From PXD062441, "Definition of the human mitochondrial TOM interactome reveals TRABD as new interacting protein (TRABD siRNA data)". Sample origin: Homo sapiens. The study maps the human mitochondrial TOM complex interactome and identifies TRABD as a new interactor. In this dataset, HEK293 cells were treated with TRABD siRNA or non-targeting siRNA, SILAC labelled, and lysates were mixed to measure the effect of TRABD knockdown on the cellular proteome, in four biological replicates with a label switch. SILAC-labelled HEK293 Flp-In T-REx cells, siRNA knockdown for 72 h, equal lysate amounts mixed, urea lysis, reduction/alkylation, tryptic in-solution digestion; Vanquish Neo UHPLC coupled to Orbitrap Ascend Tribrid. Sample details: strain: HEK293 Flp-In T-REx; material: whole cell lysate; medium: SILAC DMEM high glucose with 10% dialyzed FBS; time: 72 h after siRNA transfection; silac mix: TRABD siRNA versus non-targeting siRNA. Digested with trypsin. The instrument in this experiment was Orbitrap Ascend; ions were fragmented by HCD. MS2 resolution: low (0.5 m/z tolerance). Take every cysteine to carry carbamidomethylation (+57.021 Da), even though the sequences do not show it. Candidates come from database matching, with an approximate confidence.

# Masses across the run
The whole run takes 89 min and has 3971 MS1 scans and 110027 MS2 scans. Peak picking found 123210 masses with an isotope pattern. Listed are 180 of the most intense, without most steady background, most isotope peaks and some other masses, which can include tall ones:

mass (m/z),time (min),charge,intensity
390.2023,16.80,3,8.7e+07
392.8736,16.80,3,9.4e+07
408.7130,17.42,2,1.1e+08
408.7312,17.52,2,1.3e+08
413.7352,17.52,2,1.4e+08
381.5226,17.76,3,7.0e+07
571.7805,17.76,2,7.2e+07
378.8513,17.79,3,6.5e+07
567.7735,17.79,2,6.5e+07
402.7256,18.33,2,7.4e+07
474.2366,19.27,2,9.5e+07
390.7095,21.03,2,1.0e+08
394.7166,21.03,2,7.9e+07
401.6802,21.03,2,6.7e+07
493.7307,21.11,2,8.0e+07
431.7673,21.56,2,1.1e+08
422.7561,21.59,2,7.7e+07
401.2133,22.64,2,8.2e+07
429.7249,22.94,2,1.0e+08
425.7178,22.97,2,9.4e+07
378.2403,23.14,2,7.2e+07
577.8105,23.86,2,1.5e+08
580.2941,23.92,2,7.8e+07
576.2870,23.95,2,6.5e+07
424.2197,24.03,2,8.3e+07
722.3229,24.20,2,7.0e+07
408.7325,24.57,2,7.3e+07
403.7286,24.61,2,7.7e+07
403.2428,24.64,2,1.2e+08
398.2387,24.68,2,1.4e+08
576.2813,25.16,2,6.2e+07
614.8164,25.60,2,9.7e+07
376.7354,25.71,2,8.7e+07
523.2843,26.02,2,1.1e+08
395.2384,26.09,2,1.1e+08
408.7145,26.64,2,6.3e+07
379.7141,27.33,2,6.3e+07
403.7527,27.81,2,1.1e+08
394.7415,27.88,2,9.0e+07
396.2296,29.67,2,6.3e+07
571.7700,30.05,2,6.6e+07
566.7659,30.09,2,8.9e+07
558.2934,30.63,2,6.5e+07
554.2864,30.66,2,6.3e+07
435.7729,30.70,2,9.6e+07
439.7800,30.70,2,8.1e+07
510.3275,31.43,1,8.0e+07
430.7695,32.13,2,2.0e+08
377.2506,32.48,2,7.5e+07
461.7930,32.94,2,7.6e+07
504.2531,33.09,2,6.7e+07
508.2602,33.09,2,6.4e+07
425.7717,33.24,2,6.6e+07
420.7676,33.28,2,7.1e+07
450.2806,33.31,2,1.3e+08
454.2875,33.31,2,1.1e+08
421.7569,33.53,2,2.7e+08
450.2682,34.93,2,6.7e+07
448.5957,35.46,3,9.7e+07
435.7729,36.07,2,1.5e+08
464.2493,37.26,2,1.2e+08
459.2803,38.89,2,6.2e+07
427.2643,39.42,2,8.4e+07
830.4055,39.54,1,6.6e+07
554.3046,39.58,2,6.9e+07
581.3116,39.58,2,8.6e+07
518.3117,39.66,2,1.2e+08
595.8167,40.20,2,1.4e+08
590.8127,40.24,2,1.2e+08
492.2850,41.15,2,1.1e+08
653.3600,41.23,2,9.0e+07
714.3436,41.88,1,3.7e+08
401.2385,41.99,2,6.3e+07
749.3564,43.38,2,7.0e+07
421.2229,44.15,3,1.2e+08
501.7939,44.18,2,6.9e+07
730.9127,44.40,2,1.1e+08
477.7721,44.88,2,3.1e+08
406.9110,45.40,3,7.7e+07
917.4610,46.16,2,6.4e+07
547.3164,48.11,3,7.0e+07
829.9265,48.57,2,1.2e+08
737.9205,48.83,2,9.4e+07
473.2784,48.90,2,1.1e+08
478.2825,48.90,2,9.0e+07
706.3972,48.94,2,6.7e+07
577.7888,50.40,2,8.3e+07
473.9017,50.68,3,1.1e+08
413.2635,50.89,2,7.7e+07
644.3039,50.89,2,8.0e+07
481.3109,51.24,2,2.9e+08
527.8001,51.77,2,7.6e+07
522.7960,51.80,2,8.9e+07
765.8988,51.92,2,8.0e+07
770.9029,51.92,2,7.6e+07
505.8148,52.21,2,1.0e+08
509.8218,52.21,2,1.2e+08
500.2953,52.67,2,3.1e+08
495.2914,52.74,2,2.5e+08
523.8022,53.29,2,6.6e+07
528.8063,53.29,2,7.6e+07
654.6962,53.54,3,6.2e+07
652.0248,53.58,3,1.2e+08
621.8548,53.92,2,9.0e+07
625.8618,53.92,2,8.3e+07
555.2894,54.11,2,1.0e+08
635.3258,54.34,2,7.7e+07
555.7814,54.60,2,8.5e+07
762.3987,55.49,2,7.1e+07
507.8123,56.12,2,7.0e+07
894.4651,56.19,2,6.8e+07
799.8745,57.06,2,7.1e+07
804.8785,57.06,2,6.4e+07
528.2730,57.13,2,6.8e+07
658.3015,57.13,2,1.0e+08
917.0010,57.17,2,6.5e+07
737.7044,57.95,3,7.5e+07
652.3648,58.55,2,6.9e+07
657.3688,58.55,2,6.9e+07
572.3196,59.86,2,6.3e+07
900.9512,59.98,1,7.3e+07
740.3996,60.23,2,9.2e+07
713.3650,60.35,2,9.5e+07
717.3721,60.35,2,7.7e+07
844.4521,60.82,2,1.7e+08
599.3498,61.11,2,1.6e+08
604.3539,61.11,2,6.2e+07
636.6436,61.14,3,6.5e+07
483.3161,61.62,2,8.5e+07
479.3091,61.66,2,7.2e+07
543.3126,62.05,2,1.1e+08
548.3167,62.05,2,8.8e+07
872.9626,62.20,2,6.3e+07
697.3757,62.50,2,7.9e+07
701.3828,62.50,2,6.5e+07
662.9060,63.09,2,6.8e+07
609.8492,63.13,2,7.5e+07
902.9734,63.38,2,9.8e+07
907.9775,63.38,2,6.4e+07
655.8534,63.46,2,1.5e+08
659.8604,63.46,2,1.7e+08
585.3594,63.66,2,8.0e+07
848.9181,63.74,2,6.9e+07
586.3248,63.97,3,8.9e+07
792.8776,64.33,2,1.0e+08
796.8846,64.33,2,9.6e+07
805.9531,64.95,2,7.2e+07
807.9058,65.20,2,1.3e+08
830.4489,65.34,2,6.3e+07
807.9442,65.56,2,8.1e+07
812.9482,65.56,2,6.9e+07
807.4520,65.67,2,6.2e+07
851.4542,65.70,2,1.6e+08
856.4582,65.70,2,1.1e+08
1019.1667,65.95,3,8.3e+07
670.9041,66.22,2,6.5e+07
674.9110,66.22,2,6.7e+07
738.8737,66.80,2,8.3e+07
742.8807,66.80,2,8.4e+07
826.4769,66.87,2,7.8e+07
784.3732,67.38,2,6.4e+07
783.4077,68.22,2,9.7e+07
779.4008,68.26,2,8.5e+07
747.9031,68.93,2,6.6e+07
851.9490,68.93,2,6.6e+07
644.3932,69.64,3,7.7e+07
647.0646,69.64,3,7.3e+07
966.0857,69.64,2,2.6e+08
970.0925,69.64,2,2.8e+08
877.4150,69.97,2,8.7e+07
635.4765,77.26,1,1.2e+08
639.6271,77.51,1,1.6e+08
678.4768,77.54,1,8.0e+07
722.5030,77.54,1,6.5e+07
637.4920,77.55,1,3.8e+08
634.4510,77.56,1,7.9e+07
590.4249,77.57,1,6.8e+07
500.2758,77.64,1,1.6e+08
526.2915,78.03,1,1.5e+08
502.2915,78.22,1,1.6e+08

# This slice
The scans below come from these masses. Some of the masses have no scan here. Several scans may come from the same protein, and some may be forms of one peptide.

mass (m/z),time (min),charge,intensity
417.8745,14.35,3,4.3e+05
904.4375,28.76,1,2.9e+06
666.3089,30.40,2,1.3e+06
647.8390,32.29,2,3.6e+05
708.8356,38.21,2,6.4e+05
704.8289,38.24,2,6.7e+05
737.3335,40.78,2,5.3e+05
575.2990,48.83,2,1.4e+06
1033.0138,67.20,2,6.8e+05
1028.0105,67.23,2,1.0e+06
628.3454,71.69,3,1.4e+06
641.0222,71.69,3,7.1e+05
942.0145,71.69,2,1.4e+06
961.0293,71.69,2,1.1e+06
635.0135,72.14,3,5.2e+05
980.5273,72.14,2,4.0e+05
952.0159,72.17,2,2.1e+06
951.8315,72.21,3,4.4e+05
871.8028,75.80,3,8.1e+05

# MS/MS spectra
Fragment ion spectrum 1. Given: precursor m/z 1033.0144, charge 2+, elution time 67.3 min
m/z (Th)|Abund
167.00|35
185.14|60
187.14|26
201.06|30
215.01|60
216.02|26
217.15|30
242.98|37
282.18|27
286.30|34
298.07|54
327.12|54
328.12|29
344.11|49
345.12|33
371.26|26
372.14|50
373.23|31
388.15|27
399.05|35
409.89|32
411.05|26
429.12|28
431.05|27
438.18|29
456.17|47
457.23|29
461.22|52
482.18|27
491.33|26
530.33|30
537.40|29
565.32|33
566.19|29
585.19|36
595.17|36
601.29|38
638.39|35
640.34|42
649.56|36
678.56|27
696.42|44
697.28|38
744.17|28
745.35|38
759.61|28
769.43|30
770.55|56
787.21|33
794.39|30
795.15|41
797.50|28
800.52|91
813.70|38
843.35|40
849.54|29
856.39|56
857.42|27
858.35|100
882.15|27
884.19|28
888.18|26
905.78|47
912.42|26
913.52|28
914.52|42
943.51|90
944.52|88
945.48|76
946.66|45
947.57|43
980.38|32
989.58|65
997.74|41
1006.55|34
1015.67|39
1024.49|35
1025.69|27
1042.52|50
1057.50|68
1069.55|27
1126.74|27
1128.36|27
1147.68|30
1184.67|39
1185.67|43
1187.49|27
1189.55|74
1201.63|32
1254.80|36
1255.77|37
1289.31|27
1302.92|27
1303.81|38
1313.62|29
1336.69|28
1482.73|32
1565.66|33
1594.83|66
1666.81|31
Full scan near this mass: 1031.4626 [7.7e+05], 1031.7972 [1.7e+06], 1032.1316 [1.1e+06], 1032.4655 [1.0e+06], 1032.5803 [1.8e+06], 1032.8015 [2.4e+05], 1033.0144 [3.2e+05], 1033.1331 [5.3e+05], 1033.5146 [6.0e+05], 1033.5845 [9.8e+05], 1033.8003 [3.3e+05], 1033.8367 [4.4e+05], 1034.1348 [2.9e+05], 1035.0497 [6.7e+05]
Match: LDVATDNFFQNPELYIR(+10) (confident)
Peak labels: 858.35 b8-H2O+; 800.52 y6+; 1189.55 y9+; 185.14 y1+; 298.07 y2+; 461.22 y3+; 1042.52 y8+; 914.52 y7+; 399.05 b4+; 1565.66 y12+; 1666.81 y13+; 201.06 a2+; 328.12 b3+; 1336.69 y10+; 482.18 b5-H2O+; 371.26 a4+

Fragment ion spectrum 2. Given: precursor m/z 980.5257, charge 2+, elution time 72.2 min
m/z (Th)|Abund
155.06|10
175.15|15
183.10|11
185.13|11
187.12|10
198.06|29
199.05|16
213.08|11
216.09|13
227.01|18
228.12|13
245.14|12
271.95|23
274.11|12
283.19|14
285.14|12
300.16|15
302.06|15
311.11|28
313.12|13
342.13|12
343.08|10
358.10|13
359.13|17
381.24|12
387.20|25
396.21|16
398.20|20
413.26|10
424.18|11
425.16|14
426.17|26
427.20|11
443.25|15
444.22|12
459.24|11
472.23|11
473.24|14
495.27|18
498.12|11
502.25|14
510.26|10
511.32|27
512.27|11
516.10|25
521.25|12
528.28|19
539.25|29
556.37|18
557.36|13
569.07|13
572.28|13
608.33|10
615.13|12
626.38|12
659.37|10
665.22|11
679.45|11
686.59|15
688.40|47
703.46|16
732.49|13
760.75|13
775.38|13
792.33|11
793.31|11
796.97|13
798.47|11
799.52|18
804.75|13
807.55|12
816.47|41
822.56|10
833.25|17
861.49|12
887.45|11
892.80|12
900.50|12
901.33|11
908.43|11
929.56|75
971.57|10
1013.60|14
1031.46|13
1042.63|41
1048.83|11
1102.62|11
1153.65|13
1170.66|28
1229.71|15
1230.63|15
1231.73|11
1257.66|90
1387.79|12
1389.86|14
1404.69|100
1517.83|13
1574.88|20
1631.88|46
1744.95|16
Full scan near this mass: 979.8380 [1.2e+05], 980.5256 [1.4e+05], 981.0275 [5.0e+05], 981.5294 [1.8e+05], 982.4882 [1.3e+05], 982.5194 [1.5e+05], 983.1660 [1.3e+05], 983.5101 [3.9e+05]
Match: unidentified

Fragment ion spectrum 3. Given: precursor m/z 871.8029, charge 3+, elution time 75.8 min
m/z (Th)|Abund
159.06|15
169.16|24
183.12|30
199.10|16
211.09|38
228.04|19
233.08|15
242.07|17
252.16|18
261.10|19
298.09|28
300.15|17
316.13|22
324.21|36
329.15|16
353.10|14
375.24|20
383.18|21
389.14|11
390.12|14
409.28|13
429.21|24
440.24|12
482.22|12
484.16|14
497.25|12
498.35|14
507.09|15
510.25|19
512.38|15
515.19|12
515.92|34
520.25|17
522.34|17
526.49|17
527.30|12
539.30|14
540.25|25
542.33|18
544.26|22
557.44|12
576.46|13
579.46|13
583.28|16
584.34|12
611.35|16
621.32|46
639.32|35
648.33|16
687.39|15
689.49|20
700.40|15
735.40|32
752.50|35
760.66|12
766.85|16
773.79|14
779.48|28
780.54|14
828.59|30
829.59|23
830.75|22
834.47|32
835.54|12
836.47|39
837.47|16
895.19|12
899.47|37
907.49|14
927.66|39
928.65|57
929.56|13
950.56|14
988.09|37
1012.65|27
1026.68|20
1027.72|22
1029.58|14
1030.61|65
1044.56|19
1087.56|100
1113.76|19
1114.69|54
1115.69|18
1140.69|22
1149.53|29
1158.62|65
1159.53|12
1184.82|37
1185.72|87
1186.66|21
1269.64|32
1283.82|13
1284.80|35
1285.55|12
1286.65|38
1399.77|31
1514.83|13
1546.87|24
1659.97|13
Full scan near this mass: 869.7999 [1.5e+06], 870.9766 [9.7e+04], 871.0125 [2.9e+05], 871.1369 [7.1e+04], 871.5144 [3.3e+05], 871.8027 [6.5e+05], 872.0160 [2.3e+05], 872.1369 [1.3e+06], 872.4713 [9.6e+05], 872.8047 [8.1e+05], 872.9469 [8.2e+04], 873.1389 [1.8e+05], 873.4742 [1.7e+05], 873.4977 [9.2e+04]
Match: VSEPLLWELFLQAGPVVNTHMPK(+8) (confident)
Peak labels: 1087.56 y10+; 1158.62 y11+; 1030.61 y9+; 621.32 y5+; 1286.65 y12+; 988.09 y17++; 639.32 b6+; 515.92 y9++; 834.47 y7+; 735.40 y6+; 1399.77 y13+; 1149.53 y20++; 1546.87 y14+; 169.16 b2-H2O+; 544.26 y10++; 316.13 b3+; 383.18 y3+; 1044.56 y18++; 252.16 y2+; 520.25 y4+; 611.35 a6+; 159.06 imm W; 700.40 y13++; 773.79 y14++; 498.35 a5+; 1659.97 y15+; 1159.53 y11+ M+1; 895.19 y16++; 835.54 y7+ M+1

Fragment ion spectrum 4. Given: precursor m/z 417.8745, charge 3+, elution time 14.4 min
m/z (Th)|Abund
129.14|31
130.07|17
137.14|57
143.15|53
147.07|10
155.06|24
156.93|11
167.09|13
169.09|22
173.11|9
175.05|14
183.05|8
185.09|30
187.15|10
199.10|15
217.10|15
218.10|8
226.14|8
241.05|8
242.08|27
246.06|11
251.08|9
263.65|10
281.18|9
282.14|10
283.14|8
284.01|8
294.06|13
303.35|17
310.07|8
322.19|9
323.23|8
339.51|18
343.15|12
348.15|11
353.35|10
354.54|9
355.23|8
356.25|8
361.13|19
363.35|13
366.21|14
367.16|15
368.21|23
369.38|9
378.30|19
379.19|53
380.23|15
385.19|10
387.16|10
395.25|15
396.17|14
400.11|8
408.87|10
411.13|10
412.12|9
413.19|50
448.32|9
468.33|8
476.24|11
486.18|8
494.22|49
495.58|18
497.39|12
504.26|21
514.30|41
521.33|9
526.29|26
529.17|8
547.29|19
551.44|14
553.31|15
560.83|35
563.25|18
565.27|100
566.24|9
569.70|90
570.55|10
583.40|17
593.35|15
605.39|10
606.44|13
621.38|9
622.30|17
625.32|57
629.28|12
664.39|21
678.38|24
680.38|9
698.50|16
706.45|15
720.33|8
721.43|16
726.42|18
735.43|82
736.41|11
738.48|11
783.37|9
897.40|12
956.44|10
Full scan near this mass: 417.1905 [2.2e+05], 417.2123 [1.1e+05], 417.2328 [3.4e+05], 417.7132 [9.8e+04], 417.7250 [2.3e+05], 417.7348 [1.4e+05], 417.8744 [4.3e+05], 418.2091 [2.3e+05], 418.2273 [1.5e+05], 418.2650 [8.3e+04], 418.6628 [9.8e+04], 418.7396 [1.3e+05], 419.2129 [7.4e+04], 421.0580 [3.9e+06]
Match: IMR(+10)DPDTGNSK(+8) (confident)
Peak labels: 569.70 y10++; 137.14 y1-H2O+; 413.19 y4+; 514.30 y5+; 242.08 y2+; 526.29 b4+; 155.06 y1+; 504.26 y9++; 726.42 y7+; 395.25 y4-H2O+; 217.10 a2+; 629.28 y6+; 263.65 b4++

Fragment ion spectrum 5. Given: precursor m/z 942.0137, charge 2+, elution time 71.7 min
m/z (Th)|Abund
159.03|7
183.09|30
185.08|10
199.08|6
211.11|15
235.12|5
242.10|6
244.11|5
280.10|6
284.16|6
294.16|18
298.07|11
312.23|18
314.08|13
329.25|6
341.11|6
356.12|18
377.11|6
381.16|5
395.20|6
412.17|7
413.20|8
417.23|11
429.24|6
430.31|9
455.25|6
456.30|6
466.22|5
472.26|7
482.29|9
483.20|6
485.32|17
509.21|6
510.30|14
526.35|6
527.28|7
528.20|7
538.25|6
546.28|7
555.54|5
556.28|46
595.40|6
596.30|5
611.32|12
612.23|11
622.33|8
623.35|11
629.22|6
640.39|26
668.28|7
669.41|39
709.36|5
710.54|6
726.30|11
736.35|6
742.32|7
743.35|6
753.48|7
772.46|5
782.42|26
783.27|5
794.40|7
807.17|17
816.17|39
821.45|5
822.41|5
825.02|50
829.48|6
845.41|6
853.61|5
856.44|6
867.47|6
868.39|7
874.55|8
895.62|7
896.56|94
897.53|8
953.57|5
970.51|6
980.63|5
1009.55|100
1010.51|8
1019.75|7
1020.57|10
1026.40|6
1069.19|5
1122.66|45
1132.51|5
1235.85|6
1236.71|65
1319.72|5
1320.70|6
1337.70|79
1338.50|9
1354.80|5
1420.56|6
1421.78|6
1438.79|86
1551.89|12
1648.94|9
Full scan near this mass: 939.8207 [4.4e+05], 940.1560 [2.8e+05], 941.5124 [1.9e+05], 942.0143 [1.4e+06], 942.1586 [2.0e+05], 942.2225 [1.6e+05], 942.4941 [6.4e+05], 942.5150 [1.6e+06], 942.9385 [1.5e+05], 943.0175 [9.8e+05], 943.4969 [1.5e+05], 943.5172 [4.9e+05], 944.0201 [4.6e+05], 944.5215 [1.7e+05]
Match: FSPLTTNLINLLAENGR(+10) (confident)
Peak labels: 1009.55 y9+; 896.56 y8+; 1438.79 y13+; 1337.70 y12+; 1236.71 y11+; 825.02 y15++; 556.28 y5+; 1122.66 y10+; 816.17 y15-H2O++; 669.41 y6+; 782.42 y7+; 356.12 y3+; 485.32 y4+; 314.08 b3-H2O+; 1551.89 y14+; 417.23 a4+; 185.08 y1+; 1648.94 y15+; 1338.50 y12+ M+1; 897.53 y8+ M+1; 1010.51 y9+ M+1; 874.55 b8+; 546.28 b5+; 1421.78 y13-NH3+; 856.44 b8-H2O+; 1320.70 y12-NH3+; 538.25 y5-H2O+; 970.51 b9-NH3+; 242.10 y2+; 235.12 b2+; 783.27 y7+ M+1; 1319.72 y12-H2O+

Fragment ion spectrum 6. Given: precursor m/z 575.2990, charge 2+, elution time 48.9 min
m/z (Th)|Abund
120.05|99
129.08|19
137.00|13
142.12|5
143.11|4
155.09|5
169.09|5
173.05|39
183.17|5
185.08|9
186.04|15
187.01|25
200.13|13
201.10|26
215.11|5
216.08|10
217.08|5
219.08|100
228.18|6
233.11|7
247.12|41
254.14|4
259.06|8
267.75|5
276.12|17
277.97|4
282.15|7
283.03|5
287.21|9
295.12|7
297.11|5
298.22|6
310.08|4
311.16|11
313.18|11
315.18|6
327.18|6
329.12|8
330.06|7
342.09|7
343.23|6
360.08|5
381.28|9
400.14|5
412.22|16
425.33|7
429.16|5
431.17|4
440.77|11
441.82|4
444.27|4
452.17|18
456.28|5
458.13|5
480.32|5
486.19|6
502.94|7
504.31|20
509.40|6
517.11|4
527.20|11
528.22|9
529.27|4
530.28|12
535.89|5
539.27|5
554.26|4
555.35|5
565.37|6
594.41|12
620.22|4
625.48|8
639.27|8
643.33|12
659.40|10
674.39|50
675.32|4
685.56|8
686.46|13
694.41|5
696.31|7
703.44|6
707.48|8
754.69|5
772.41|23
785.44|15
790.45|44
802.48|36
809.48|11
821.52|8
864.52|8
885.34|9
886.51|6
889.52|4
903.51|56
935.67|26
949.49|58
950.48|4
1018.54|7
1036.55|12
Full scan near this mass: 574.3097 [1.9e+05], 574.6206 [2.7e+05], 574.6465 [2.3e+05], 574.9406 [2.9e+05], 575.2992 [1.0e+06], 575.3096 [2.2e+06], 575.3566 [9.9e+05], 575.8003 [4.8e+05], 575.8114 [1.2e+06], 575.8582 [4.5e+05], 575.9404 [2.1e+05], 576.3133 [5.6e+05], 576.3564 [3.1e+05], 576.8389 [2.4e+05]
Match: TVFQFDVQR(+10) (confident)
Peak labels: 120.05 imm F; 949.49 y7+; 674.39 y5+; 173.05 a2+; 802.48 y6+; 201.10 b2+; 412.22 y3+; 785.44 y6-NH3+; 313.18 y2+; 527.20 y4+; 185.08 y1+; 183.17 b2-H2O+; 675.32 y5+ M+1; 950.48 y7+ M+1

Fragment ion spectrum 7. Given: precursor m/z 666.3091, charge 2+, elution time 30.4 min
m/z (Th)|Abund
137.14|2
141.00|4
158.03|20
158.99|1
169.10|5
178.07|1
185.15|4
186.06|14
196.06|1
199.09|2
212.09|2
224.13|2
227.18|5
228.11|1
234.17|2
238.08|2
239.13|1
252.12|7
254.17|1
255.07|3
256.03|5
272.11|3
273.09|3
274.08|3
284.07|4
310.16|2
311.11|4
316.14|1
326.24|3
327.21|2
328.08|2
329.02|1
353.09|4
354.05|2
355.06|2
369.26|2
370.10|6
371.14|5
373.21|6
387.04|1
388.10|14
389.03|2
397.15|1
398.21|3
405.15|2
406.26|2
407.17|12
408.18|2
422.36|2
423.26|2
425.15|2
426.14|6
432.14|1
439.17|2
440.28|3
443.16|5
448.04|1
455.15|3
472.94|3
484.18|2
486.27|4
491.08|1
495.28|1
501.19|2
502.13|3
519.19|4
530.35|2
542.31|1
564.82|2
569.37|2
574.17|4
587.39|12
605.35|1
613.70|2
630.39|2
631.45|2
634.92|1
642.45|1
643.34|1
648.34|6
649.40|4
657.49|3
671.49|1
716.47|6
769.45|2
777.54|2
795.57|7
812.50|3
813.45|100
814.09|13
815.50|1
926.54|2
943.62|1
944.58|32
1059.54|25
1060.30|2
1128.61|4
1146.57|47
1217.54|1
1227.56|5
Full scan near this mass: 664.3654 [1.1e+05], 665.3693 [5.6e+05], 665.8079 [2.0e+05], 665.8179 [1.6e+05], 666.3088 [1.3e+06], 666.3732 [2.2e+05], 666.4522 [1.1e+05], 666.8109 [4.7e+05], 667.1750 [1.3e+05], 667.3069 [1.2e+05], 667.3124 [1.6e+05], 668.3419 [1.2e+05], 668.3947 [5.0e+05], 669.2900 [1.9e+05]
Match: NASDMPETITSR(+10) (confident)
Peak labels: 813.45 y7+; 1146.57 y10+; 944.58 y8+; 1059.54 y9+; 158.03 a2+; 388.10 b4+; 186.06 b2+; 407.17 y7++; 587.39 y5+; 716.47 y6+; 373.21 y3+; 370.10 b4-H2O+; 169.10 b2-NH3+; 256.03 b3-NH3+; 486.27 y4+; 519.19 b5+; 185.15 y1+; 1128.61 y10-H2O+; 472.94 y8++; 657.49 precursor-H2O++; 502.13 b5-NH3+; 272.11 y2+; 389.03 b4+ M+1

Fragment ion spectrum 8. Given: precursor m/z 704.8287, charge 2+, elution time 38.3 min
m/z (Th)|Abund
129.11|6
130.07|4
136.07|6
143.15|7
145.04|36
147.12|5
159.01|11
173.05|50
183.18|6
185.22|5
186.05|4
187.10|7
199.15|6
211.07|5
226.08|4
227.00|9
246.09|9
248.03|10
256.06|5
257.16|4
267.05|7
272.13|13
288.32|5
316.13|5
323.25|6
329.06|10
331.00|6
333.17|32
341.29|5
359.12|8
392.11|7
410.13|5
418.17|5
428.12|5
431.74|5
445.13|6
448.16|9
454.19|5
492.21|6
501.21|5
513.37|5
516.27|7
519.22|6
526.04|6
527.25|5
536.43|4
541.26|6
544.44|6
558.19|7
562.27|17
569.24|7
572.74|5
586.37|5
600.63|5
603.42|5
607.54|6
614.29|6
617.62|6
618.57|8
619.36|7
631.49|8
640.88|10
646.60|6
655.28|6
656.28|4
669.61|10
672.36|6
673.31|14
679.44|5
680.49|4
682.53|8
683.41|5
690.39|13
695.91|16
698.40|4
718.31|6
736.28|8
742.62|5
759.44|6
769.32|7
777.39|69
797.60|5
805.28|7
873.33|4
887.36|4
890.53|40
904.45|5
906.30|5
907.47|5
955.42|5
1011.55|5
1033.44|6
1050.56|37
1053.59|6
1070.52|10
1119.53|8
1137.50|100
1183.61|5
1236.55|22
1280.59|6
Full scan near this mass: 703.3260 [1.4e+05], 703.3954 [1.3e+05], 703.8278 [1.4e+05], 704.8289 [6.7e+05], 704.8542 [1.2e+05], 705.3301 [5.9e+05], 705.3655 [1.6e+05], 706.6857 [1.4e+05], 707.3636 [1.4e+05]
Match: TAVSCLSQNDWK (confident)
Peak labels: 1137.50 y9+; 777.39 y6+; 173.05 b2+; 890.53 y7+; 1050.56 y8+; 145.04 a2+; 333.17 y2+; 1236.55 y10+; 562.27 y4+; 695.91 precursor-H2O++; 673.31 y5-NH3+; 690.39 y5+; 272.13 b3+; 159.01 imm W; 448.16 y3+; 1119.53 y9-H2O+; 359.12 b4+; 672.36 y5-H2O+; 129.11 y1-H2O+; 1033.44 y8-NH3+; 519.22 b5+; 614.29 b6-H2O+; 147.12 y1+; 501.21 b5-H2O+; 316.13 y2-NH3+

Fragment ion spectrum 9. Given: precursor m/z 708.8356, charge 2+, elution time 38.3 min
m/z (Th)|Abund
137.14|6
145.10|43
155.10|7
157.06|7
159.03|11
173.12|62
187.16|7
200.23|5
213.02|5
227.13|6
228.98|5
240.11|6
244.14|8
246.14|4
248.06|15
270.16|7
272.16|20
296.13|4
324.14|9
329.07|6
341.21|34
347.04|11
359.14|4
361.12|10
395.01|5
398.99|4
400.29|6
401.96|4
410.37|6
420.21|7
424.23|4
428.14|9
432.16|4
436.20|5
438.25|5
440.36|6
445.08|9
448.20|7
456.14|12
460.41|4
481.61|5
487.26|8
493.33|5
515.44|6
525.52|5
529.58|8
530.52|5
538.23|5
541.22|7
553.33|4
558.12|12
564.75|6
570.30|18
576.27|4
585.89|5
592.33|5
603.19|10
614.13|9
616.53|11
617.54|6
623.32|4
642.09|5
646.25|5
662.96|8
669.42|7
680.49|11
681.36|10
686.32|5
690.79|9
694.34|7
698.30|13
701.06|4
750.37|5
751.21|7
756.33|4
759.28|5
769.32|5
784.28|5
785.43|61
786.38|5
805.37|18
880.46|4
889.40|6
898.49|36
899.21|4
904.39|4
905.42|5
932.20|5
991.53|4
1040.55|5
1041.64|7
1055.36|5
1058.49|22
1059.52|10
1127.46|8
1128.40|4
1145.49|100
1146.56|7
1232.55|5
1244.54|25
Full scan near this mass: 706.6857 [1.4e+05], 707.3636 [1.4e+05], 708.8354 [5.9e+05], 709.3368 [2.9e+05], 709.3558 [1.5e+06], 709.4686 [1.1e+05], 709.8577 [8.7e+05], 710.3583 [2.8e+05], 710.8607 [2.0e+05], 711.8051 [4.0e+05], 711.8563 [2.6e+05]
Against scan 8, this peptide measures about 8.01 Da heavier. The peaks in common include that scan's b2+, b3+ and b4+. Shifted by that mass: scan 8's y2+ to 341.21, y3+ to 456.14, y4+ to 570.30, y5+ to 698.30, y6+ to 785.43.
Match: TAVSCLSQNDWK(+8) (confident)
Peak labels: 1145.49 y9+; 173.12 b2+; 785.43 y6+; 145.10 a2+; 898.49 y7+; 341.21 y2+; 1244.54 y10+; 1058.49 y8+; 272.16 b3+; 570.30 y4+; 698.30 y5+; 456.14 y3+; 159.03 imm W; 1059.52 y8+ M+1; 324.14 y2-NH3+; 1127.46 y9-H2O+; 244.14 a3+; 1146.56 y9+ M+1; 137.14 y1-H2O+; 1040.55 y8-H2O+; 438.25 y3-H2O+; 786.38 y6+ M+1; 359.14 b4+; 880.46 y7-H2O+; 553.33 y4-NH3+

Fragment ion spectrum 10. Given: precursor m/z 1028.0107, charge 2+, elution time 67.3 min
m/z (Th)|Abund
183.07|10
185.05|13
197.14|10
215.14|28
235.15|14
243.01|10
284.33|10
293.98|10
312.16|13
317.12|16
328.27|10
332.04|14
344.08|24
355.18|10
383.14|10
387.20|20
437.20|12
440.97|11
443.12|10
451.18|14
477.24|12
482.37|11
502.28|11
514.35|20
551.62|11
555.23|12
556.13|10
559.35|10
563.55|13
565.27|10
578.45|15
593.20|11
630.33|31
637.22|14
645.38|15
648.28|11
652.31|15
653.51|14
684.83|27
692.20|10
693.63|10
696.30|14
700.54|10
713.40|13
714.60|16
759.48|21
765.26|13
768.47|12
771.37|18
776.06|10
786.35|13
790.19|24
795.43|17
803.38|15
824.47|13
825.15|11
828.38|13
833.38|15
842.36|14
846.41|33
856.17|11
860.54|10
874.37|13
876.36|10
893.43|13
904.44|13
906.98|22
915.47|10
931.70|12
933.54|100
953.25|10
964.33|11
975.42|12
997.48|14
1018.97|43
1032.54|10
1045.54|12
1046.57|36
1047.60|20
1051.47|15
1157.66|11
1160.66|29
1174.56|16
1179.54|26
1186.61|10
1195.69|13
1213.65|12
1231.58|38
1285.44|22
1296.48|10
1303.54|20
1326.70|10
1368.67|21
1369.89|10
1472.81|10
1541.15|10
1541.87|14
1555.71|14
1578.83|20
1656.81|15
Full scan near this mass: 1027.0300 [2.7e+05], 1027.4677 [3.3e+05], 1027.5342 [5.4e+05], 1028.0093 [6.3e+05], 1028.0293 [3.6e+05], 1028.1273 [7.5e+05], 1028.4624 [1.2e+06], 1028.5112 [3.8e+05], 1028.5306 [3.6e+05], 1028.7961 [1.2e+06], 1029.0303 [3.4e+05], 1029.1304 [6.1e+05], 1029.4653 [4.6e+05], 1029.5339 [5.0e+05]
Relative to scan 1, the neutral mass is about 10.01 Da lighter. Recurring here: scan 1's b3+. Moved by the same mass: that scan's y3+ to 451.18, y7+ to 904.44, y8+ to 1032.54, y9+ to 1179.54, y10+ to 1326.70.
Match: LDVATDNFFQNPELYIR (fairly confident)
Peak labels: 1018.97 precursor-H2O++; 1179.54 y9+; 1656.81 y13+; 1555.71 y12+; 451.18 y3+; 904.44 y7+; 482.37 b5-H2O+; 876.36 b8+; 1032.54 y8+; 1326.70 y10+; 328.27 b3+

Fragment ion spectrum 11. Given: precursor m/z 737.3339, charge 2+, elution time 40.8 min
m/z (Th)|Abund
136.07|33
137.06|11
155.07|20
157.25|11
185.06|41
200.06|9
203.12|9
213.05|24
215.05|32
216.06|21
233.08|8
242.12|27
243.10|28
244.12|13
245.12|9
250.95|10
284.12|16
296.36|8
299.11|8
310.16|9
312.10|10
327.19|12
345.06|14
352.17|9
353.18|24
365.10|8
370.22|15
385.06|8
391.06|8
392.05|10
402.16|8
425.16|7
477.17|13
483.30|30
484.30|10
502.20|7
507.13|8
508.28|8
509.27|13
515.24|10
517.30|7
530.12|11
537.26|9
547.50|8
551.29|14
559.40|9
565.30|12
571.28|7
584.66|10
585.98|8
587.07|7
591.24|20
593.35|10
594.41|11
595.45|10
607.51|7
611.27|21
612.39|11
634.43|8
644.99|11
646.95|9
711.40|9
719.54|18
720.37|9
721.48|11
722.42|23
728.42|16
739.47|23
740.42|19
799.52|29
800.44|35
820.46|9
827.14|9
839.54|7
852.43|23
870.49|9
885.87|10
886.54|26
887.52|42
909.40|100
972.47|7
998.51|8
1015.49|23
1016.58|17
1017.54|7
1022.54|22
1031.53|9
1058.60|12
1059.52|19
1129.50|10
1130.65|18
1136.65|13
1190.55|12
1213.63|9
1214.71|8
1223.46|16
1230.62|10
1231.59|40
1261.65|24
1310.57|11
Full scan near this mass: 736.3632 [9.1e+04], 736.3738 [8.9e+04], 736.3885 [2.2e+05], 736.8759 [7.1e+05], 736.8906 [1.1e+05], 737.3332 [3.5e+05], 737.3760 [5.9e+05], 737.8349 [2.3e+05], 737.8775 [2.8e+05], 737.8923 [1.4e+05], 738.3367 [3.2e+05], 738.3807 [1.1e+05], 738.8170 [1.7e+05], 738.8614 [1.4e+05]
Match: YSSNLGNFNYER(+10) (confident)
Peak labels: 909.40 y7+; 185.06 y1+; 852.43 y6+; 1022.54 y8+; 591.24 y4+; 728.42 precursor-H2O++; 1223.46 y10+; 477.17 y3+; 1136.65 y9+; 565.30 b5+; 1310.57 y11+; 250.95 b2+; 310.16 a3+; 537.26 a5+; 233.08 b2-H2O+

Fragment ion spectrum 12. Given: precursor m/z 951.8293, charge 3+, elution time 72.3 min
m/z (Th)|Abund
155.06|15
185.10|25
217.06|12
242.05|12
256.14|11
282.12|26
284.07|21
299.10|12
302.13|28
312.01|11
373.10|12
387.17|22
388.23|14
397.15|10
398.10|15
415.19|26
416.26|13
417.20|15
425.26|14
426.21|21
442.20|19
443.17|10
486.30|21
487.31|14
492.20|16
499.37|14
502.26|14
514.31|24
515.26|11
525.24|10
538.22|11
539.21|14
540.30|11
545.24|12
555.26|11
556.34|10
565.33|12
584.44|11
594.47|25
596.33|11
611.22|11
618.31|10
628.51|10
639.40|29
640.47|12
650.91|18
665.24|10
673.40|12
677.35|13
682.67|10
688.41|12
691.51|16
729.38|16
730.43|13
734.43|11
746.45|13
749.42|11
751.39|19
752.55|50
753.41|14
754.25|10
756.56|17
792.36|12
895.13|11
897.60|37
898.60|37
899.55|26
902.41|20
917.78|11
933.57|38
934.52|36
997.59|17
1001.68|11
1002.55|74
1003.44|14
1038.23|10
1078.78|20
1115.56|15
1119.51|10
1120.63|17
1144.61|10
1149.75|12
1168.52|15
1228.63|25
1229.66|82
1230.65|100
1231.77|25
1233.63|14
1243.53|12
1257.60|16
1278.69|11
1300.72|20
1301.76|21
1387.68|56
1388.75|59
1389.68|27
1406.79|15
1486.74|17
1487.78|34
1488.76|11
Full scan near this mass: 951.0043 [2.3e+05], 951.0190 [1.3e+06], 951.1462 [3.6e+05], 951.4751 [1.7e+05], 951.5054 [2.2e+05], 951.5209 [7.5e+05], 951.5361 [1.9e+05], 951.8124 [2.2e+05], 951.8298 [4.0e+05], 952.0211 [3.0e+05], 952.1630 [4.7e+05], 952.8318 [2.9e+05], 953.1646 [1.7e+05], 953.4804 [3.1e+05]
Match: VLHAAFIPFGDITDIQIPLDYETEK(+8) (confident)
Peak labels: 1002.55 y8+; 752.55 b7+; 639.40 b6+; 514.31 y4+; 284.07 y2+; 492.20 b5+; 1168.52 b11+; 155.06 y1+; 1115.56 y9+; 753.41 b7+ M+1; 1003.44 y8+ M+1; 425.26 b8++; 677.35 y5+; 1243.53 y10+; 640.47 b6+ M+1; 792.36 y6+; 749.42 b14++; 734.43 b7-H2O+; 515.26 y4+ M+1

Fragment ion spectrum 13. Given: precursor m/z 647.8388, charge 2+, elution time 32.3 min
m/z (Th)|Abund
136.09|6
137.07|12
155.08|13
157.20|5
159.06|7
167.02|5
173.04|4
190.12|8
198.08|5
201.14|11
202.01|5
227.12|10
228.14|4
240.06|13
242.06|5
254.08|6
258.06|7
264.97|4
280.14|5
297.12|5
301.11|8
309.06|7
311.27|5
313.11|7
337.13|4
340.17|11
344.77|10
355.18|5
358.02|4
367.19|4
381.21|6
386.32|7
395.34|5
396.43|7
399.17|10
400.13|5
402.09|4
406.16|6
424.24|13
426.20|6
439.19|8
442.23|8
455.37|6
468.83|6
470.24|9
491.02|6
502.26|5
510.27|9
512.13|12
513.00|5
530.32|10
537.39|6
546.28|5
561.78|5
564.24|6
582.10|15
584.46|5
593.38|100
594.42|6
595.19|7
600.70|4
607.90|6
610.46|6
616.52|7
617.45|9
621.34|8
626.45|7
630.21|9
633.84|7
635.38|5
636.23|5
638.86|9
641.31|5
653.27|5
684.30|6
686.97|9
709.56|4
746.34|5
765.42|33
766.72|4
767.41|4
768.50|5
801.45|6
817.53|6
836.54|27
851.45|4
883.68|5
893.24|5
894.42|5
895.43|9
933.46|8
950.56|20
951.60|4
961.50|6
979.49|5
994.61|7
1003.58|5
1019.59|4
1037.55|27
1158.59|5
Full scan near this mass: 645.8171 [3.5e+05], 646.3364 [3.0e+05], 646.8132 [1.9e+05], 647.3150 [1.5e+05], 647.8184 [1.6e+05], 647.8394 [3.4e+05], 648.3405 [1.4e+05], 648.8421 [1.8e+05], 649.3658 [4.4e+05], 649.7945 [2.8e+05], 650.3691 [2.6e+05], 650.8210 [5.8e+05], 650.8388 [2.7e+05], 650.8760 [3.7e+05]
Match: GSLSNAGDPEIVK(+8) (confident)
Peak labels: 593.38 y5+; 765.42 y7+; 1037.55 y10+; 836.54 y8+; 950.56 y9+; 240.06 b3-H2O+; 155.08 y1+; 137.07 y1-H2O+; 530.32 b6+; 510.27 y10-H2O++; 638.86 precursor-H2O++; 442.23 b5-NH3+; 933.46 y9-NH3+; 258.06 b3+; 594.42 y5+ M+1; 684.30 b8-H2O+; 502.26 a6+; 1019.59 y10-H2O+; 951.60 y9+ M+1

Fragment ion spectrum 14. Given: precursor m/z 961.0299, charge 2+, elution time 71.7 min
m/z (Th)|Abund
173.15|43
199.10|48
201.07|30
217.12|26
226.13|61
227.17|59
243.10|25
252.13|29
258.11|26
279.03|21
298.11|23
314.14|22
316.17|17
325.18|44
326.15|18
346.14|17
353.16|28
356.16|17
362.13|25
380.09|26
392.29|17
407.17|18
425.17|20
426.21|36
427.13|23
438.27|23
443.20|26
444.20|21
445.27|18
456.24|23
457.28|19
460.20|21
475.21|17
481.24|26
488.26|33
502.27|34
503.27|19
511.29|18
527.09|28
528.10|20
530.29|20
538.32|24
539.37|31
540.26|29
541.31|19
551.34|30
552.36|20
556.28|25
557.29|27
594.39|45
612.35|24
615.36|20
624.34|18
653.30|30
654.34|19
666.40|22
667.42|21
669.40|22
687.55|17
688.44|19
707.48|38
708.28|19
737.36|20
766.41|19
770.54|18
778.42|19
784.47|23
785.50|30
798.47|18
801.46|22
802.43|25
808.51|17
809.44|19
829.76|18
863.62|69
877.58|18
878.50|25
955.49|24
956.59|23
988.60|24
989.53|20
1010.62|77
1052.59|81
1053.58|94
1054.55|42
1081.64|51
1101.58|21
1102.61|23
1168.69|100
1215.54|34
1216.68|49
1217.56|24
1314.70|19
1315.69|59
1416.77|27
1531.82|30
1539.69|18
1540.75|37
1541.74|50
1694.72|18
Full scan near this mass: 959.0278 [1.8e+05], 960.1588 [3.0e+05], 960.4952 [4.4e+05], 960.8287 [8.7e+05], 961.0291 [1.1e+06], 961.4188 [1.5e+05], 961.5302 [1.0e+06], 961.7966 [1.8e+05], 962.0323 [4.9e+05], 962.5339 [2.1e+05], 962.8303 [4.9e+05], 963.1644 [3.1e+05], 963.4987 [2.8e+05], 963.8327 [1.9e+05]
Match: LLYDTFSAFGVILQTPK(+8) (confident)
Peak labels: 1168.69 y11+; 1010.62 y9+; 863.62 y8+; 1315.69 y12+; 1081.64 y10+; 199.10 a2+; 594.39 y5+; 707.48 y6+; 1531.82 y14+; 252.13 y2+; 353.16 y3+; 1416.77 y13+; 481.24 y4+; 766.41 y14++

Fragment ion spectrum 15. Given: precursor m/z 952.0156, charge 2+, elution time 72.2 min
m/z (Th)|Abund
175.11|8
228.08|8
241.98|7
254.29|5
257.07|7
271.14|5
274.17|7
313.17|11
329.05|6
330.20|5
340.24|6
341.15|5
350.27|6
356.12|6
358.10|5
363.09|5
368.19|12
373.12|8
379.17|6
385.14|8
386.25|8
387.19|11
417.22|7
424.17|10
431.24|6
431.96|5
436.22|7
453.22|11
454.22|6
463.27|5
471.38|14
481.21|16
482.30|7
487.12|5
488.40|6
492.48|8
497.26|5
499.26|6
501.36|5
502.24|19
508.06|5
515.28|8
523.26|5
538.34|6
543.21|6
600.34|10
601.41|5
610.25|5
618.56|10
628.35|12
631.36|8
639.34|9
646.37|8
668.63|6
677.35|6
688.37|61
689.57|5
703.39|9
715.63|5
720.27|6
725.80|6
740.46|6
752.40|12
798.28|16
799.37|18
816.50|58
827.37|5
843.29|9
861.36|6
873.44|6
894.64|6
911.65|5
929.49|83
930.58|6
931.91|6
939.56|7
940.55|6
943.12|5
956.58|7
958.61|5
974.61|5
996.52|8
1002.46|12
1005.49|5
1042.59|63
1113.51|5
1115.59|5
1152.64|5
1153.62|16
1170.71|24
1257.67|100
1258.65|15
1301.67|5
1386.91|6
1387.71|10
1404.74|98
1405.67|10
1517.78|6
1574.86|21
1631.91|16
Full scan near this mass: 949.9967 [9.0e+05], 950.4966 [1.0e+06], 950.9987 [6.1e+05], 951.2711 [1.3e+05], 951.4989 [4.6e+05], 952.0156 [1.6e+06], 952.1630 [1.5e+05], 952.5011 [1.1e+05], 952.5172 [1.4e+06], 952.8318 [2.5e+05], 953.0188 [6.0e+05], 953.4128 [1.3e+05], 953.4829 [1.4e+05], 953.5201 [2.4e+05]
Match: GTLGGLFSQILQGEDIVR (confident)
Peak labels: 1257.67 y11+; 1404.74 y12+; 929.49 y8+; 1042.59 y9+; 688.37 y6+; 816.50 y7+; 1170.71 y10+; 1574.86 y14+; 502.24 y4+; 799.37 y7-NH3+; 481.21 b6-H2O+; 1631.91 y15+; 1153.62 y10-NH3+; 1258.65 y11+ M+1; 471.38 a6+; 368.19 b5-H2O+; 628.35 b7-H2O+; 387.19 y3+; 1387.71 y12-NH3+; 1405.67 y12+ M+1; 631.36 y5+; 175.11 y1+; 386.25 b5+; 646.37 b7+; 956.58 b10-H2O+; 274.17 y2+; 499.26 b6+; 329.05 b4+; 930.58 y8+ M+1; 1517.78 y13+; 861.36 b9+; 974.61 b10+; 943.12 precursor-H2O++; 254.29 b3-H2O+; 689.57 y6+ M+1; 1152.64 y10-H2O+

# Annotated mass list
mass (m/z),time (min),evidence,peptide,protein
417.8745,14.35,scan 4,IMR(+10)DPDTGNSK(+8),SF3B4
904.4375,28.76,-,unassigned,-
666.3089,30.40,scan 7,NASDMPETITSR(+10),HM13
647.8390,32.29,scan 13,GSLSNAGDPEIVK(+8),NRDC
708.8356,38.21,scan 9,TAVSCLSQNDWK(+8),DCUN1D1
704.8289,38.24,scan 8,TAVSCLSQNDWK,DCUN1D1
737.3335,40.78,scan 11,YSSNLGNFNYER(+10),a variant or close relative of API5
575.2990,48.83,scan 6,TVFQFDVQR(+10),NRDC
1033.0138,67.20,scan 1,LDVATDNFFQNPELYIR(+10),DCUN1D1
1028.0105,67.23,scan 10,LDVATDNFFQNPELYIR,DCUN1D1
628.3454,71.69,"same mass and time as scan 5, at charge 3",FSPLTTNLINLLAENGR(+10),ATP5PO
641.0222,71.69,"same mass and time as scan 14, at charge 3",LLYDTFSAFGVILQTPK(+8),SF3B4
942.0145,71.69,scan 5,FSPLTTNLINLLAENGR(+10),ATP5PO
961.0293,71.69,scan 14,LLYDTFSAFGVILQTPK(+8),SF3B4
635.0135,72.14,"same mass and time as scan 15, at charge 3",GTLGGLFSQILQGEDIVR,API5
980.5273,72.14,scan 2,unassigned,-
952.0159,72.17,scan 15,GTLGGLFSQILQGEDIVR,API5
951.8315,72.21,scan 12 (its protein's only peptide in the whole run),VLHAAFIPFGDITDIQIPLDYETEK(+8),PPIE (rests on one peptide)
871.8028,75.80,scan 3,VSEPLLWELFLQAGPVVNTHMPK(+8),SF3B4

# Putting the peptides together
- Scans 1, 8, 9 and 10: 2 peptides of DCN1-like protein 1 (DCUN1D1, Q96GG9). These scans cover residues 25-53 of its 259 residues.
- Scans 3, 4 and 14: 3 peptides of Splicing factor 3B subunit 4 (SF3B4, Q15427). These scans cover residues 24-46 and 115-142 of its 424 residues.
- Scans 6 and 13: 2 peptides of Nardilysin (NRDC, O43847). These scans cover residues 93-105 and 272-280 of its 1151 residues.
- Scans 11 and 15: 2 peptides of Apoptosis inhibitor 5 (API5, Q9BZZ5) or of its close relatives.